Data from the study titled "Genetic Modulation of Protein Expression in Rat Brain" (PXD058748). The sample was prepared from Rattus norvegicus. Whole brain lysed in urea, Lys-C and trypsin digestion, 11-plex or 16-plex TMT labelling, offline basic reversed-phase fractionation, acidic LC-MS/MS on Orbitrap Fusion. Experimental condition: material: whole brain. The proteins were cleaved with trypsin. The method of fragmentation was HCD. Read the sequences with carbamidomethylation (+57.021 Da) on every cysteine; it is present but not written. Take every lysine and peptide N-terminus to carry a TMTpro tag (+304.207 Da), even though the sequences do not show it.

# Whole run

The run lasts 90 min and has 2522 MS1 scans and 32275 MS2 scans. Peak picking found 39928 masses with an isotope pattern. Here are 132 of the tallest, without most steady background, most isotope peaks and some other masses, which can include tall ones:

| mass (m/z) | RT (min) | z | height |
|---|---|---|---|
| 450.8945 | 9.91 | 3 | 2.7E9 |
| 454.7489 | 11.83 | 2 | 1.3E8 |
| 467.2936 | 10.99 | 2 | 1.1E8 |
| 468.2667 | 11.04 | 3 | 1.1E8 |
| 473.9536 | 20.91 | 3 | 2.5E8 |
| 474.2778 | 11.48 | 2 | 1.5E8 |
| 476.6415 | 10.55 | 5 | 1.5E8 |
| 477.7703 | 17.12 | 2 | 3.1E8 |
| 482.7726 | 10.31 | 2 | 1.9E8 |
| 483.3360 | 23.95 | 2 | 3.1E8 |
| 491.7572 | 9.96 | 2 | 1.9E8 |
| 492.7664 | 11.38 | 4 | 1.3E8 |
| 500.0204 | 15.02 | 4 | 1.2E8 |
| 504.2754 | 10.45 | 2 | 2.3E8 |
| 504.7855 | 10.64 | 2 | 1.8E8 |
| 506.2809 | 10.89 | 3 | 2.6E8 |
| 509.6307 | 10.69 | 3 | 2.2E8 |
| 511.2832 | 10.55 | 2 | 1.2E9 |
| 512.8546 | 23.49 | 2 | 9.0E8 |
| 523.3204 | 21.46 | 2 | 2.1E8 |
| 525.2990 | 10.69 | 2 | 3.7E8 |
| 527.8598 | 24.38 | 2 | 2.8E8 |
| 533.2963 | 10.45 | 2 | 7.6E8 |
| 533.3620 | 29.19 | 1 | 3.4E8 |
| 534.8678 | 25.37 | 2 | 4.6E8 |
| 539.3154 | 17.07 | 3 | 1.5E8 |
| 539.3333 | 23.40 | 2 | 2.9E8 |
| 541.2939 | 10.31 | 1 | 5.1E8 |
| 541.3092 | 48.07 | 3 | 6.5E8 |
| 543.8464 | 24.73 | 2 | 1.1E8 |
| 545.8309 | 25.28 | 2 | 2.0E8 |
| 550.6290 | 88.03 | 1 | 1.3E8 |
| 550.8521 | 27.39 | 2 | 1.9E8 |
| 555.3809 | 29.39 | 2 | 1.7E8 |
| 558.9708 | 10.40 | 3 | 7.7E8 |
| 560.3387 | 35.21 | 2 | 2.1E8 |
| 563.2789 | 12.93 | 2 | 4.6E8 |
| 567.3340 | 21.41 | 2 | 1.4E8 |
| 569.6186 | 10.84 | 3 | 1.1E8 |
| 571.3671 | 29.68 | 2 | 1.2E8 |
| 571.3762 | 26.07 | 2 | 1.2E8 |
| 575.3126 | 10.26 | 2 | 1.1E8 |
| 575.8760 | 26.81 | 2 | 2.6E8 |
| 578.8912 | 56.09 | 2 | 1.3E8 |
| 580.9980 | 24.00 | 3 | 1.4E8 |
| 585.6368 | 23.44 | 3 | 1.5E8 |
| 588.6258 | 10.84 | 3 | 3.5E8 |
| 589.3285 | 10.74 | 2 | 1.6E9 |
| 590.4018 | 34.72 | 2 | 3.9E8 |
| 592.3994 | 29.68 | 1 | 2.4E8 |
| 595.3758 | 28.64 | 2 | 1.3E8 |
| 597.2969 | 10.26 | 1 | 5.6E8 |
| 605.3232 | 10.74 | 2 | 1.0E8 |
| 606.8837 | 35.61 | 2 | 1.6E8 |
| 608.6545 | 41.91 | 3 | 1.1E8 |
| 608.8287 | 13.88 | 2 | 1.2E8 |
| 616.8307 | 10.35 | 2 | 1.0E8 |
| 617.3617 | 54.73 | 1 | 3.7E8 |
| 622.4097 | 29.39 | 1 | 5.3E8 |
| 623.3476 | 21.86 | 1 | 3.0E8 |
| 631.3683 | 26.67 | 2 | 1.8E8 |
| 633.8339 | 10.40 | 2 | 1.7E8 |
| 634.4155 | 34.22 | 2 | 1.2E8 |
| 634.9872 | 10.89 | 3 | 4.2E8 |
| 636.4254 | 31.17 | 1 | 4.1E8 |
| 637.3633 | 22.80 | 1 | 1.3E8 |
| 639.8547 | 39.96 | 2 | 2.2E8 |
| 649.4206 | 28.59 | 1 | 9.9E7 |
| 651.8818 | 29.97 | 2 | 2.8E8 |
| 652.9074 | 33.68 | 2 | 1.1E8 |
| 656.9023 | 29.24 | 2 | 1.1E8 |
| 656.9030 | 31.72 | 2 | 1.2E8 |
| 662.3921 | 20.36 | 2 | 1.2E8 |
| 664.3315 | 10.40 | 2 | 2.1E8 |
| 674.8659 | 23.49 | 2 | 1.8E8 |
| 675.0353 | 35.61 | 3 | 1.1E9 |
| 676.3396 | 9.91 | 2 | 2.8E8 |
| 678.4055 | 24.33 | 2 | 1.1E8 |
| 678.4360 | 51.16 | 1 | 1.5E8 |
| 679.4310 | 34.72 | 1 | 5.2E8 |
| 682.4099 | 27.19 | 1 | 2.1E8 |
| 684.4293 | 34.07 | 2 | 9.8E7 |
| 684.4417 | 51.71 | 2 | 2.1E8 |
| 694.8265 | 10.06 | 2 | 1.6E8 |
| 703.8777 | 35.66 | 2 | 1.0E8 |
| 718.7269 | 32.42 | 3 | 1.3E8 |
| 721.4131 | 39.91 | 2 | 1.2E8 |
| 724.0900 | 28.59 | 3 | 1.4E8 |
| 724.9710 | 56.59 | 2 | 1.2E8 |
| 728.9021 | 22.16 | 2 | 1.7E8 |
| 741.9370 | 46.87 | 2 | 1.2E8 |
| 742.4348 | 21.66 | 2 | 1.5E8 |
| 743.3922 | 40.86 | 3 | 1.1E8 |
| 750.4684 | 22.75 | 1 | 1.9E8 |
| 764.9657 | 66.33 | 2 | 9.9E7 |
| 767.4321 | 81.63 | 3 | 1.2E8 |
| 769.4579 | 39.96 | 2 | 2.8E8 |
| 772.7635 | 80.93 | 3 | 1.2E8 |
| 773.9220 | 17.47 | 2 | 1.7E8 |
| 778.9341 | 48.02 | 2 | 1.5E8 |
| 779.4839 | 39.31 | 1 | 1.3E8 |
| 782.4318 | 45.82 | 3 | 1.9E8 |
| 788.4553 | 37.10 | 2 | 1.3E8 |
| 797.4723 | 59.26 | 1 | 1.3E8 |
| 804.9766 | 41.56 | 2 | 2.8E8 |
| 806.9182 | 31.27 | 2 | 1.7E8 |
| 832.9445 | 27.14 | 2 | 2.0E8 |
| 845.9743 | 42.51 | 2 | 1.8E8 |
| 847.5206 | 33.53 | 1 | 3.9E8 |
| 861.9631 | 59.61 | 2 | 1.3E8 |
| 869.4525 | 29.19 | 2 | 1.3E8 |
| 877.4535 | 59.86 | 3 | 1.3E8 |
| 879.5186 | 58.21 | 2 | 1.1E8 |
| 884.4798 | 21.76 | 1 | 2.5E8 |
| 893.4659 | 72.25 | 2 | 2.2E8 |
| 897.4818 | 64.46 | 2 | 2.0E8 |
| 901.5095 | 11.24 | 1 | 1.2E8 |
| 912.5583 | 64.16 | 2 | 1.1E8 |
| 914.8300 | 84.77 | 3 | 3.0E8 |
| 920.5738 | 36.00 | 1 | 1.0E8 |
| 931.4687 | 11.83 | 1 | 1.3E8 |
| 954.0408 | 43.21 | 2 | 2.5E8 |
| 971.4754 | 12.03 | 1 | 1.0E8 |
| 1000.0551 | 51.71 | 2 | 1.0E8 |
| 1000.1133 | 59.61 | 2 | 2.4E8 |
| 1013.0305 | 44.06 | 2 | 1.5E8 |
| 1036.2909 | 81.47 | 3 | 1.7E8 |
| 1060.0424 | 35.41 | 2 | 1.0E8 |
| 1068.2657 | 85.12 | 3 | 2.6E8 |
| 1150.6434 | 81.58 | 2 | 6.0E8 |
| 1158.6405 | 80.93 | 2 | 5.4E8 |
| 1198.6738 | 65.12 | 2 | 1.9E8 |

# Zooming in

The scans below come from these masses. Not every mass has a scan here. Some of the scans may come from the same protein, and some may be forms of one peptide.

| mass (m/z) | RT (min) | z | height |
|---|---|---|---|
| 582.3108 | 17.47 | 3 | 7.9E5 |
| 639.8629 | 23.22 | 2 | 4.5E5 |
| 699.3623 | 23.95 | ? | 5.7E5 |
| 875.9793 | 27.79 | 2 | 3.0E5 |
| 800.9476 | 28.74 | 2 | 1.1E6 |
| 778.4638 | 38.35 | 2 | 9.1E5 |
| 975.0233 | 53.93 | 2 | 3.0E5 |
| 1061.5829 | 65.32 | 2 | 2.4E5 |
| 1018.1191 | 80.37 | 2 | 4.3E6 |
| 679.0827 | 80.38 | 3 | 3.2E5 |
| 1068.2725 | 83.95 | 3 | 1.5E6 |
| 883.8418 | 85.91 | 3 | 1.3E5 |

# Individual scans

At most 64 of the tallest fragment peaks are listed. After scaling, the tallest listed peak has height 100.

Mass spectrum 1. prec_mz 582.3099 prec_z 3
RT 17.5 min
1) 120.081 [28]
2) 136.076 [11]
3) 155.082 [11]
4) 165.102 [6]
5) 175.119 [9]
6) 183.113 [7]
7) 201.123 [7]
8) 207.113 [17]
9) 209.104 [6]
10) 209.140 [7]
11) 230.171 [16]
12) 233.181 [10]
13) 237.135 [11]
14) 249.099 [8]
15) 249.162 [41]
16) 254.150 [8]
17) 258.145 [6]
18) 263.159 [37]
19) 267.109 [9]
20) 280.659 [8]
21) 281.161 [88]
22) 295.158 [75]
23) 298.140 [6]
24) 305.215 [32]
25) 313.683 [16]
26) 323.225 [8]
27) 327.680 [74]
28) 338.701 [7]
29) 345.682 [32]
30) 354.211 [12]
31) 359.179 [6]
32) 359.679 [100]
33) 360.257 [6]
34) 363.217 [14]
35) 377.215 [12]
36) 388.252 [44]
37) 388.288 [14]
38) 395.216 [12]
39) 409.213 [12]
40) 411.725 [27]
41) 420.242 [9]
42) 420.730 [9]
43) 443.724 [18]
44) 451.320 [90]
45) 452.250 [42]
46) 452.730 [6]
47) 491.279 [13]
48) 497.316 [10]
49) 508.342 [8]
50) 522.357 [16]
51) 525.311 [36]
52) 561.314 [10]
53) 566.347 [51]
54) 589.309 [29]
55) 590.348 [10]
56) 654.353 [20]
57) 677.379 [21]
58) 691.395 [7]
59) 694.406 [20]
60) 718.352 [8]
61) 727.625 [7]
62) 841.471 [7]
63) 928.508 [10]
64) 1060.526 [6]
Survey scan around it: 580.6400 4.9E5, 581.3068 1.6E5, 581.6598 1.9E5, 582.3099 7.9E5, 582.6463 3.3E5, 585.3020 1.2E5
Hits:
1. M[+15.9949]HEVSFQDK (confidence 99%)
Source protein: Kinesin heavy chain isoform 5C (Kif5c, P56536)
Interpreted peaks:
y1	451.32
y2	566.35
y3	694.41
y4	841.47
y5	928.51
b1	452.25
b2	589.31
b2²⁺	295.16
b3	718.35
b3²⁺	359.68
b4²⁺	409.21
b5²⁺	452.73
y3-NH3	677.38
y3-H2O²⁺	338.70
b2-CH4SO	525.31
b3-CH4SO	654.35
b5-H2O²⁺	443.72
a2	561.31
internal HE-H2O	249.10
internal HE	267.11
Imm-F	120.08
intact tag	305.22

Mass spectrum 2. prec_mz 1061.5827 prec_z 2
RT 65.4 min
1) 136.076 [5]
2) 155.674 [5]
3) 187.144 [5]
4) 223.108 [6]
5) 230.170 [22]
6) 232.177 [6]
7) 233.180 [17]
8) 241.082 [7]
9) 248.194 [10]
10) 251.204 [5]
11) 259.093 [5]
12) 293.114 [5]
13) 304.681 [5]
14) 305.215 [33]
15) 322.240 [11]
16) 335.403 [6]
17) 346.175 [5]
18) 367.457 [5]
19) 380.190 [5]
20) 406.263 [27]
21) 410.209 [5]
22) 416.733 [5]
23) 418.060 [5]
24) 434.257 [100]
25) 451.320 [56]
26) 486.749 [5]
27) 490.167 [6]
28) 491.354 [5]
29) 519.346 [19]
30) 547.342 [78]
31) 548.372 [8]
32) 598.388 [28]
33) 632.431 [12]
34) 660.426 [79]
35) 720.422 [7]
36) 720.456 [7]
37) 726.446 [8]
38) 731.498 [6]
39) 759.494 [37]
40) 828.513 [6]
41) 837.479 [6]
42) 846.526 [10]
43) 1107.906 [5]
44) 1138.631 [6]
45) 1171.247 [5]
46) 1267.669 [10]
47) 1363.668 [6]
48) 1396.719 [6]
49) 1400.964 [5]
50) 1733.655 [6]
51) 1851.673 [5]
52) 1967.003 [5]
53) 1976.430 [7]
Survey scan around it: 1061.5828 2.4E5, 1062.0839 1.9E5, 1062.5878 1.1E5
Hits:
1. ELLVSYEEEQFK (confidence 99%)
Source protein: LAS1-like, ribosome biogenesis factor (Las1l, A0A096MJM8)
Interpreted peaks:
y1	451.32
y2	598.39
y3	726.45
y8	1363.67
b1	434.26
b2	547.34
b3	660.43
b4	759.49
b5	846.53
b7	1138.63
b8	1267.67
b9	1396.72
y4-H2O	837.48
b5-H2O	828.51
a1	406.26
a2	519.35
a3	632.43
a4	731.50
internal EE-H2O	241.08
internal EE	259.09
internal YE	293.11
Imm-Y	136.08
intact tag	305.22

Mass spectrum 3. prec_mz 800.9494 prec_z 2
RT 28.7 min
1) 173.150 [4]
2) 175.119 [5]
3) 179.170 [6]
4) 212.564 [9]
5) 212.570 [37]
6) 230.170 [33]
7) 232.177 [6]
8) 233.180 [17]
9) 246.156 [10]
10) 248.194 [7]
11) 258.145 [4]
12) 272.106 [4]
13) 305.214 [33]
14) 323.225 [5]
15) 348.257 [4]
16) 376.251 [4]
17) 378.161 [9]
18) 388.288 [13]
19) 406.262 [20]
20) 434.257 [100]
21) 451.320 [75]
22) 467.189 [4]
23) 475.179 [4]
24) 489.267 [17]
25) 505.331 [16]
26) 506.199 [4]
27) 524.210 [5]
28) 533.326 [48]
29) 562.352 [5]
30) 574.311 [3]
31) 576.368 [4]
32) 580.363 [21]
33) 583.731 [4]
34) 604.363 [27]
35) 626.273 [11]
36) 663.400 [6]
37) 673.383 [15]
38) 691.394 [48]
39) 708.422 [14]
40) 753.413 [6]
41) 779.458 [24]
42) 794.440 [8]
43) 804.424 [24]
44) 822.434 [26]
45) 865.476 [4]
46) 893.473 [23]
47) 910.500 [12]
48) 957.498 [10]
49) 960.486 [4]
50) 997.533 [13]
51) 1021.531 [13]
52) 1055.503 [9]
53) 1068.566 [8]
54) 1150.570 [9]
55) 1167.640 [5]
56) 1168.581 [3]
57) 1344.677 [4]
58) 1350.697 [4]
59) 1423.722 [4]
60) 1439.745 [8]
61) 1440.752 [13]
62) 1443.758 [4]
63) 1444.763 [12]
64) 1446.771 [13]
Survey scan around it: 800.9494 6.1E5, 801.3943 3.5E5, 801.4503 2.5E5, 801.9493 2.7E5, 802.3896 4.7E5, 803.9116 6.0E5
Hits:
1. EVASMAQEK (confidence 99%)
Source protein: 2-oxoisovalerate dehydrogenase subunit beta, mitochondrial (Bckdhb, P35738)
Interpreted peaks:
y1	451.32
y2	580.36
y3	708.42
y4	779.46
y5	910.50
y6	997.53
y7	1068.57
y8	1167.64
b1	434.26
b2	533.33
b3	604.36
b4	691.39
b5	822.43
b6	893.47
b7	1021.53
b8	1150.57
y2-H2O	562.35
b4-H2O	673.38
b5-H2O	804.42
a1	406.26
a2	505.33
a3	576.37
a4	663.40
a5	794.44
a6	865.48
internal VAS	258.15
intact tag	305.21

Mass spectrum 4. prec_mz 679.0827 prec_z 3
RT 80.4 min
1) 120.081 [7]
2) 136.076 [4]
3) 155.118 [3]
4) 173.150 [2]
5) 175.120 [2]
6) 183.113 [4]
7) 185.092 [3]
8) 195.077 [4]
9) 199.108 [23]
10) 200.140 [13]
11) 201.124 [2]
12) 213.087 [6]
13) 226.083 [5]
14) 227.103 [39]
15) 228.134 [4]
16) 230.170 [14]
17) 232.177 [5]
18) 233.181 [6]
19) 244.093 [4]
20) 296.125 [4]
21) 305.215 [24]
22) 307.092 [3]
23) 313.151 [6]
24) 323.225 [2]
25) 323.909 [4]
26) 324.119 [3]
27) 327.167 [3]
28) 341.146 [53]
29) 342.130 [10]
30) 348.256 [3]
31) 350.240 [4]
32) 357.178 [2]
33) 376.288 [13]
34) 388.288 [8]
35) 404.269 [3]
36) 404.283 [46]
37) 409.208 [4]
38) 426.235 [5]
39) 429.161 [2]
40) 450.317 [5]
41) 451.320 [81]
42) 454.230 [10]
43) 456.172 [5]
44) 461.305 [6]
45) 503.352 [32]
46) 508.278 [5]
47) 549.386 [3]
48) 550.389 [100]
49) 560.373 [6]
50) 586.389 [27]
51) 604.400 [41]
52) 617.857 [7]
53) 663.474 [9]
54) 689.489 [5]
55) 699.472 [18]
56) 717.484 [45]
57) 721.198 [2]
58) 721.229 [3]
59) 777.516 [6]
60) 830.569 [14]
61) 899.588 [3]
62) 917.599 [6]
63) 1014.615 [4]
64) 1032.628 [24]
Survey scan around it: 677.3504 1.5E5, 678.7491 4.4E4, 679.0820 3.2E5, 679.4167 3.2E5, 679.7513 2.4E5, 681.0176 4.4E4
Hits:
1. VVTLLSDPENIVK (confidence 99%)
Source protein: Phosphoinositide 3-kinase regulatory subunit 4 (Pik3r4, P0C0R5)
Interpreted peaks:
y1	451.32
y2	550.39
y3	663.47
y4	777.52
b1	404.28
b2	503.35
b3	604.40
b4	717.48
b5	830.57
b6	917.60
b7	1032.63
b3-H2O	586.39
b4-H2O	699.47
b6-H2O	899.59
b7-H2O	1014.62
a1	376.29
a4	689.49
internal VT-H2O	183.11
internal DP-CO	185.09
internal PE-CO	199.11
internal NI-CO	200.14
internal VT	201.12
internal DP	213.09
internal EN-H2O	226.08
internal PE	227.10
internal NI	228.13
internal EN	244.09
internal DPE-H2O	324.12
internal PEN	341.15
internal DPE	342.13
internal ENI	357.18
internal SDPE	429.16
internal PENI	454.23
internal DPEN	456.17
intact tag	305.22

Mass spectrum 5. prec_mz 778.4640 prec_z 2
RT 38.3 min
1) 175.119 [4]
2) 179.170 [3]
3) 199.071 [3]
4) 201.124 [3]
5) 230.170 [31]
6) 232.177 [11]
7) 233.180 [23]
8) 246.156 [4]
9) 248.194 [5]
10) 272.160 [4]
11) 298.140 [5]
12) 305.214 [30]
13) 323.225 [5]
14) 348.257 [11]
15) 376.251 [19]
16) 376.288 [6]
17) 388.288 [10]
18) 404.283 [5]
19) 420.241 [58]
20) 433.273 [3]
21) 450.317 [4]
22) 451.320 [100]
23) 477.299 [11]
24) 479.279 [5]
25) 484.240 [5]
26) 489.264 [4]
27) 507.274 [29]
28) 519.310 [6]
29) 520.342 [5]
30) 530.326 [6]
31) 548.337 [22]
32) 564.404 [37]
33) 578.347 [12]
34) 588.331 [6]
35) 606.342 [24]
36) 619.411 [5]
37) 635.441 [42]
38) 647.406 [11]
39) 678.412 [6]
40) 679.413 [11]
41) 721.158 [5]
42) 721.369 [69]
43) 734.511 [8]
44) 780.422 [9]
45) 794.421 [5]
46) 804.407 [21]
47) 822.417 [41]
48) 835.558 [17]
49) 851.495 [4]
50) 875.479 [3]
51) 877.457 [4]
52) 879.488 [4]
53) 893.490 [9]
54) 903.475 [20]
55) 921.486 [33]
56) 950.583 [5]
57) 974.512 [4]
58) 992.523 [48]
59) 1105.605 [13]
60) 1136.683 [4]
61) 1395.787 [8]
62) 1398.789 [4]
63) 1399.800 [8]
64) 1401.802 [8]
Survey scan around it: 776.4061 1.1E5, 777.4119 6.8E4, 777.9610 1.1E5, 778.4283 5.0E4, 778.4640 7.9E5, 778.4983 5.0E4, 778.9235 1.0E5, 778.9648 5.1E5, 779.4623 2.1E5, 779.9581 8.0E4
Hits:
1. DSVDTVAIK (confidence 99%)
Source protein: Transmembrane inner ear (Tmie, A0ABK0KZC1)
Interpreted peaks:
y1	451.32
y2	564.40
y3	635.44
y4	734.51
y5	835.56
y6	950.58
y8	1136.68
b1	420.24
b2	507.27
b3	606.34
b4	721.37
b5	822.42
b6	921.49
b7	992.52
b8	1105.61
b2-H2O	489.26
b3-H2O	588.33
b5-H2O	804.41
b6-H2O	903.48
b7-H2O	974.51
a2	479.28
a3	578.35
a5	794.42
a6	893.49
internal TV	201.12
internal TVA	272.16
intact tag	305.21

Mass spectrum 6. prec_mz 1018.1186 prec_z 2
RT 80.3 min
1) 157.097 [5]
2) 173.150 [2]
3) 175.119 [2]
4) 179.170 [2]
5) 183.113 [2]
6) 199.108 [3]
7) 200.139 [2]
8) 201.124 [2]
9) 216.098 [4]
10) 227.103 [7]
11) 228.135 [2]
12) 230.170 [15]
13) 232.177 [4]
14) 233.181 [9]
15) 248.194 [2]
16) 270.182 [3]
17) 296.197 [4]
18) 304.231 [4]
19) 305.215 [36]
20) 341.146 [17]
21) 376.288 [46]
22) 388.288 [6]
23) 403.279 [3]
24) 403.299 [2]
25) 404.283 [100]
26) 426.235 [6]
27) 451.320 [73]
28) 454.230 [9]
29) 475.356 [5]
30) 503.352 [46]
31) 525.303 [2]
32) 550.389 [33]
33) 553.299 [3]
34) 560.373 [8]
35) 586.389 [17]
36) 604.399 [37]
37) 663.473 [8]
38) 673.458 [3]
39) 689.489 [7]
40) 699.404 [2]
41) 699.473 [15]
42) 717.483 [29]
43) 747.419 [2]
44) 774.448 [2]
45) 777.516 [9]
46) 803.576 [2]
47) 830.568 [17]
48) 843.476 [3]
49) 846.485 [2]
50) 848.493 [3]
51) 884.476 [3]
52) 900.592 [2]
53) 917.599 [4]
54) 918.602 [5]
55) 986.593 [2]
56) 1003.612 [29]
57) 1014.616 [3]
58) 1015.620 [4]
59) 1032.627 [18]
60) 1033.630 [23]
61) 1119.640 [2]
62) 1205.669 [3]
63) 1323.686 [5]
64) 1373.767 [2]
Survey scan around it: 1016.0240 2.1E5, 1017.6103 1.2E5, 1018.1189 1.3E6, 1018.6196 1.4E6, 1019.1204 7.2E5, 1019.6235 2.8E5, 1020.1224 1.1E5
Same neutral mass as scan 4, at another charge and at about the same time. Shared peaks include that scan's b4, b5, b6, b7, y1, y2, y3 and y4.
Hits:
1. VVTLLSDPENIVK (confidence 99%)
Source protein: Phosphoinositide 3-kinase regulatory subunit 4 (Pik3r4, P0C0R5)
Interpreted peaks:
y1	451.32
y2	550.39
y3	663.47
y4	777.52
y6	1003.61
y8	1205.67
b1	404.28
b2	503.35
b3	604.40
b4	717.48
b5	830.57
b6	917.60
b7	1032.63
y6-NH3	986.59
b3-H2O	586.39
b4-H2O	699.47
b7-H2O	1014.62
a1	376.29
a2	475.36
a4	689.49
internal VT-H2O	183.11
internal PE-CO	199.11
internal NI-CO	200.14
internal VT	201.12
internal PE	227.10
internal NI	228.14
internal PEN	341.15
internal PENI	454.23
internal PENIV	553.30
intact tag	305.22
b7+i	1033.63

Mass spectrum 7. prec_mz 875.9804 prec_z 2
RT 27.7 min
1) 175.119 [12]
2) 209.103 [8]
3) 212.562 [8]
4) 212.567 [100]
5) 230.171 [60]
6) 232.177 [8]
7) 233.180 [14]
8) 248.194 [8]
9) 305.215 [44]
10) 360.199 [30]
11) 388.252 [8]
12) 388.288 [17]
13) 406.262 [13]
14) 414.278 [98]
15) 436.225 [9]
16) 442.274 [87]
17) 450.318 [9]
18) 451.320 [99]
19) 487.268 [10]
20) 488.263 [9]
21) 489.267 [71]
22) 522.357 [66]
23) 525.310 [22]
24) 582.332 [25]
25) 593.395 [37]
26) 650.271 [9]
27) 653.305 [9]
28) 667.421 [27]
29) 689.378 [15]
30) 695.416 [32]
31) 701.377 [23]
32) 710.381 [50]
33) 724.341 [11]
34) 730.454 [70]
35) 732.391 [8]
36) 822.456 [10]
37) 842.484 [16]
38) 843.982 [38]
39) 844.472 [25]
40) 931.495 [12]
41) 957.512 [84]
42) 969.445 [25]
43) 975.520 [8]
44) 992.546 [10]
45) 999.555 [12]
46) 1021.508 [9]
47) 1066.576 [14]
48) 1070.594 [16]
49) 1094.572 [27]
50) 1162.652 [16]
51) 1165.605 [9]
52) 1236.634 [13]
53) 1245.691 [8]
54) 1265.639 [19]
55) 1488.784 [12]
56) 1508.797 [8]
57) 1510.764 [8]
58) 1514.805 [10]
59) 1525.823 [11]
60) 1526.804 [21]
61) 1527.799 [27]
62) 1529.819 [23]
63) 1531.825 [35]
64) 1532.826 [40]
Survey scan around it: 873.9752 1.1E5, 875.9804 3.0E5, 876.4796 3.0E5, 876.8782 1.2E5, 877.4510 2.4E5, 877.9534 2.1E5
Hits:
1. HM[+15.9949]GLFDHAAK (confidence 99%)
Source protein: Isocitrate dehydrogenase [NAD] subunit alpha, mitochondrial (Idh3a, Q99NA5)
Interpreted peaks:
y1	451.32
y2	522.36
y3	593.40
y4	730.45
y6	992.55
y8	1162.65
b1	442.27
b6	1021.51
y6-NH3	975.52
y6-NH3²⁺	488.26
y9-CH4SO	1245.69
b2-CH4SO	525.31
b3-CH4SO	582.33
b4-CH4SO	695.42
b5-CH4SO	842.48
b6-CH4SO	957.51
b7-CH4SO	1094.57
b8-CH4SO	1165.61
a1	414.28
p-CH4SO²⁺	843.98
intact tag	305.22

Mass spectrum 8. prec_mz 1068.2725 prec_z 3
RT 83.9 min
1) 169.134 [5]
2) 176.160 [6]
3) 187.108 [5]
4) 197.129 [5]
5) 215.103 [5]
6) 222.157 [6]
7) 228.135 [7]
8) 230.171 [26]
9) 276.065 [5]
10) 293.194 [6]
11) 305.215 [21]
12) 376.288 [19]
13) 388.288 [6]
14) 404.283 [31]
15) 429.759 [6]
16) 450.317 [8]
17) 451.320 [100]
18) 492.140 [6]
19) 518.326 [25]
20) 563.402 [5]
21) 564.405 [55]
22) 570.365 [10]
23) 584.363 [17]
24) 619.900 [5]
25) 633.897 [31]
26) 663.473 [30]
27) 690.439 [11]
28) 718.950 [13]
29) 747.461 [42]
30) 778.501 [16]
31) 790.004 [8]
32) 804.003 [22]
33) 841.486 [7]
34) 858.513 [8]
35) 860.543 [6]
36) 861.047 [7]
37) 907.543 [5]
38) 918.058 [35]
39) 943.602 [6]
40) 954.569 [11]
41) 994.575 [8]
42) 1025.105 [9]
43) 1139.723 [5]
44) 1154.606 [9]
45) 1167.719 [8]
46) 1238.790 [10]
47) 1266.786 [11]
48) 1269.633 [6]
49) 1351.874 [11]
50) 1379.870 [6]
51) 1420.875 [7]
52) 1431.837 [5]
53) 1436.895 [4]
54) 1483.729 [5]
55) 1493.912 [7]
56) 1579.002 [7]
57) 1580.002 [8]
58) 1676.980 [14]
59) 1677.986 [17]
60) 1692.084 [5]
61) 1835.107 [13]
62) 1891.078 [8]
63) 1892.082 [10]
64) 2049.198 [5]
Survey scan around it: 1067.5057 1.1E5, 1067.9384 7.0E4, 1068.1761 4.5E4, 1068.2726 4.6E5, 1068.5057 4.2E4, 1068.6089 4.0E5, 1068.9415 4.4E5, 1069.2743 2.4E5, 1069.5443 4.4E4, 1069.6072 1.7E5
Hits:
1. VNPSRLPVVIGGLLDVDCSEDVIK (confidence 99%)
Source protein: Clathrin heavy chain 1 (Cltc, P11442)
Interpreted peaks:
y1	451.32
y2	564.41
y3	663.47
y4	778.50
y5	907.54
y6	994.58
y7	1154.61
y8	1269.63
y10	1483.73
b1	404.28
b2	518.33
b5	858.51
b5²⁺	429.76
b8	1167.72
b8²⁺	584.36
b9	1266.79
b9²⁺	633.90
b10	1379.87
b10²⁺	690.44
b11	1436.90
b11²⁺	718.95
b12	1493.91
b12²⁺	747.46
b13²⁺	804.00
b14²⁺	860.54
b15	1835.11
b15²⁺	918.06
b17	2049.20
b17²⁺	1025.11
b5-NH3	841.49
b6-NH3	954.57
a1	376.29
a8	1139.72
a9	1238.79
a10	1351.87
internal PV-CO	169.13
internal DV-CO	187.11
internal PV	197.13
internal DV	215.10
internal IGG	228.14
internal DC	276.07
internal DCSE	492.14
intact tag	305.22
b14²⁺+i	861.05

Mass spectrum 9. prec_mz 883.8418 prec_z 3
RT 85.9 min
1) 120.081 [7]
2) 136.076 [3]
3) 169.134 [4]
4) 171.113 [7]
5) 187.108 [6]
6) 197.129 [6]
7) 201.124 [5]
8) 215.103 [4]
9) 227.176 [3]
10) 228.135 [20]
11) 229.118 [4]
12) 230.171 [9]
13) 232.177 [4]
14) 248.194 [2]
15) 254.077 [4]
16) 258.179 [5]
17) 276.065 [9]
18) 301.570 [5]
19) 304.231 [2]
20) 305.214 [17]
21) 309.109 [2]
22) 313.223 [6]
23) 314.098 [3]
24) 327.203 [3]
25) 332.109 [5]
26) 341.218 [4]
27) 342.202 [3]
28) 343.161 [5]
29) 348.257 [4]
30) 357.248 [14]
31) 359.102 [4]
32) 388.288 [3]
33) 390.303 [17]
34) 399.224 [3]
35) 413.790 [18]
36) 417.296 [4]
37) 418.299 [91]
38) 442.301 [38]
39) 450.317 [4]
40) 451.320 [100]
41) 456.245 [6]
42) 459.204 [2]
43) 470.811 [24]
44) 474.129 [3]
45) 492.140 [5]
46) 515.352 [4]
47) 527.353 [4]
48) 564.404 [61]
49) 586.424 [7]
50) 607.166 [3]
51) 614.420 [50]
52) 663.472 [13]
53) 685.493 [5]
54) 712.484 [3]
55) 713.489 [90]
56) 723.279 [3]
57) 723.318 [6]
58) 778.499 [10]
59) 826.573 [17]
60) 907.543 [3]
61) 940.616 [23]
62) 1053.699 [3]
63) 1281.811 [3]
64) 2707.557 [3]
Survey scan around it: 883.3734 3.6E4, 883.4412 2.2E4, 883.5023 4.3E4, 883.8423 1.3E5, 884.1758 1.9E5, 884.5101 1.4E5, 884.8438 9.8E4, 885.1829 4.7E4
Against scan 8, this peptide measures about 553.29 Da lighter. Recurring here: scan 8's y1, y2, y3, y4 and y5. Shifted by that mass: scan 8's b8 to 614.42 (b3 here), b9 to 713.49 (b4 here), b10 to 826.57 (b5 here), b12 to 940.62 (b7 here), b15 to 1281.81 (b10 here).
Hits:
1. LPVVIGGLLDVDCSEDVIK (confidence 99%)
Source protein: Clathrin heavy chain 1 (Cltc, P11442)
Interpreted peaks:
y1	451.32
y2	564.40
y3	663.47
y4	778.50
y5	907.54
b1	418.30
b2	515.35
b3	614.42
b4	713.49
b5	826.57
b7	940.62
b8	1053.70
b10	1281.81
a1	390.30
a3	586.42
a4	685.49
internal PV-CO	169.13
internal IG	171.11
internal DV-CO	187.11
internal PV	197.13
internal LD-CO	201.12
internal DV	215.10
internal LL	227.18
internal IGG	228.14
internal LD	229.12
internal DC	276.07
internal SED-H2O	314.10
internal VIGG	327.20
internal SED	332.11
internal IGGL	341.22
internal LLD	342.20
internal GLLD	399.22
internal DCSE	492.14
intact tag	305.21

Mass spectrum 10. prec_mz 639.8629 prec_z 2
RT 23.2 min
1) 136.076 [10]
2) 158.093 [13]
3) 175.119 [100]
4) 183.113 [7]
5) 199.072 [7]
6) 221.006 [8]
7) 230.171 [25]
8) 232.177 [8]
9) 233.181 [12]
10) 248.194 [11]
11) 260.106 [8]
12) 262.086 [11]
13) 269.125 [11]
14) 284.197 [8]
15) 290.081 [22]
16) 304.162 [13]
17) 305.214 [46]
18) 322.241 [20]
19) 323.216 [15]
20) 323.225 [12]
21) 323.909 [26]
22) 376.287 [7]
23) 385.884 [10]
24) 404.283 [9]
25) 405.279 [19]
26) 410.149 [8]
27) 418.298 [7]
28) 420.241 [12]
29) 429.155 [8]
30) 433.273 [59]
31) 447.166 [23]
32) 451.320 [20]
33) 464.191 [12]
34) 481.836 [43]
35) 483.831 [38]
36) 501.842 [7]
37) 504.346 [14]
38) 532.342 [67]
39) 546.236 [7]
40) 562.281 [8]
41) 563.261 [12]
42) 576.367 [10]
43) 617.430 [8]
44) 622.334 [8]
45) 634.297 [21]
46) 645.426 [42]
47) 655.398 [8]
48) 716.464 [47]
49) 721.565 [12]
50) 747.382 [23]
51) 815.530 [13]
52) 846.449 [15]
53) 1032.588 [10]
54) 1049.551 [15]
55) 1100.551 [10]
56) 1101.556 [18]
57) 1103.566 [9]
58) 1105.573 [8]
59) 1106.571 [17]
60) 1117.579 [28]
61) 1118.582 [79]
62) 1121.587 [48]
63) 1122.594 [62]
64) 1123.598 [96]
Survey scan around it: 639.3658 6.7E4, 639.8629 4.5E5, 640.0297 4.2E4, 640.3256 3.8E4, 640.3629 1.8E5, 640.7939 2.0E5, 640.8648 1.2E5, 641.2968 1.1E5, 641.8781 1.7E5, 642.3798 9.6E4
Hits:
1. QVIAVCER (confidence 99%)
Source protein: Vacuolar protein sorting-associated protein 11 homolog (Vps11, D3ZTB4)
Interpreted peaks:
y1	175.12
y2	304.16
y3	464.19
y4	563.26
y5	634.30
y6	747.38
y7	846.45
b1	433.27
b2	532.34
b3	645.43
b4	716.46
b5	815.53
y1-NH3	158.09
y3-NH3	447.17
y4-NH3	546.24
a1	405.28
a2	504.35
a3	617.43
internal VIA	284.20
intact tag	305.21

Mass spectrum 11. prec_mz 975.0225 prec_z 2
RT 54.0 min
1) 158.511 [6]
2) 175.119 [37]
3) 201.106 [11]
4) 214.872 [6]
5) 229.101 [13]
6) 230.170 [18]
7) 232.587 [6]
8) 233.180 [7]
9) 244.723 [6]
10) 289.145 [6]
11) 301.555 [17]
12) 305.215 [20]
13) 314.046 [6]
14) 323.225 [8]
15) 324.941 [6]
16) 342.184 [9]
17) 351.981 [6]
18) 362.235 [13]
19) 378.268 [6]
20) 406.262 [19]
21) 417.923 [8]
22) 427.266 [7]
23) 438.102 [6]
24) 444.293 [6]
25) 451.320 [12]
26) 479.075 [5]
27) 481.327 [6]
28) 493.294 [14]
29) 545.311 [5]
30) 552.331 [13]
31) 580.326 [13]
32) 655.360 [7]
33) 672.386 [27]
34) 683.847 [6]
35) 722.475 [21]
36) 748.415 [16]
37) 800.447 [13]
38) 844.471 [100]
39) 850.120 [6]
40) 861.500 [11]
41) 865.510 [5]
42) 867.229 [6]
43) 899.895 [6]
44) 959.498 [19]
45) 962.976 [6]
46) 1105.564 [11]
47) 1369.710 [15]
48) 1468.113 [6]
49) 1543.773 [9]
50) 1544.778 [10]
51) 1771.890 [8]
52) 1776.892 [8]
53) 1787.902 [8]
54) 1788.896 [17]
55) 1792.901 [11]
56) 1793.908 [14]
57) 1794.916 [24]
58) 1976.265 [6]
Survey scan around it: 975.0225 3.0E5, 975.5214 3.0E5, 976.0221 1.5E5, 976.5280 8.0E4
Hits:
1. TSSPALEDATPMLGVR (confidence 99%)
Source protein: Formin homology 2 domain containing 3 (Fhod3, F1LRX2)
Interpreted peaks:
y1	175.12
y4	444.29
y6	672.39
y8	844.47
y9	959.50
y13	1369.71
y15	1543.77
b1	406.26
b2	493.29
b3	580.33
b5	748.42
b6	861.50
b8	1105.56
y4-NH3	427.27
y6-NH3	655.36
a1	378.27
a3	552.33
internal PM-CO	201.11
internal PM	229.10
internal PML	342.18
intact tag	305.22
y15+i	1544.78

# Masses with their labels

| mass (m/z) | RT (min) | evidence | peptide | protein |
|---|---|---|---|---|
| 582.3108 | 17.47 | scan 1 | M[+15.9949]HEVSFQDK | Kif5c |
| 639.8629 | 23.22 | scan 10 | QVIAVCER | Vps11 |
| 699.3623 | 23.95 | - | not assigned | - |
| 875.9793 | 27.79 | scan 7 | HM[+15.9949]GLFDHAAK | Idh3a |
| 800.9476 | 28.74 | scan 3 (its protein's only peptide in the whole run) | EVASMAQEK | Bckdhb (rests on one peptide) |
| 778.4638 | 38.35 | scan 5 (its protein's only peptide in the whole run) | DSVDTVAIK | Tmie (rests on one peptide) |
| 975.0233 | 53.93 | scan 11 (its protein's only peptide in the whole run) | TSSPALEDATPMLGVR | Fhod3 (rests on one peptide) |
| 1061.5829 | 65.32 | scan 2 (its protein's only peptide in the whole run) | ELLVSYEEEQFK | Las1l (rests on one peptide) |
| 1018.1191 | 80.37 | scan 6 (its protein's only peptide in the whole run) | VVTLLSDPENIVK | Pik3r4 (rests on one peptide) |
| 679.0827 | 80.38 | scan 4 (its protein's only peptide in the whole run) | VVTLLSDPENIVK | Pik3r4 (rests on one peptide) |
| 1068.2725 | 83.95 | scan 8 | VNPSRLPVVIGGLLDVDCSEDVIK | Cltc |
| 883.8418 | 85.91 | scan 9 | LPVVIGGLLDVDCSEDVIK | Cltc |

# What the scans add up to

- Scans 8 and 9: 2 peptides of Clathrin heavy chain 1 (Cltc, P11442). These scans cover residues 807-830 of its 1675 residues.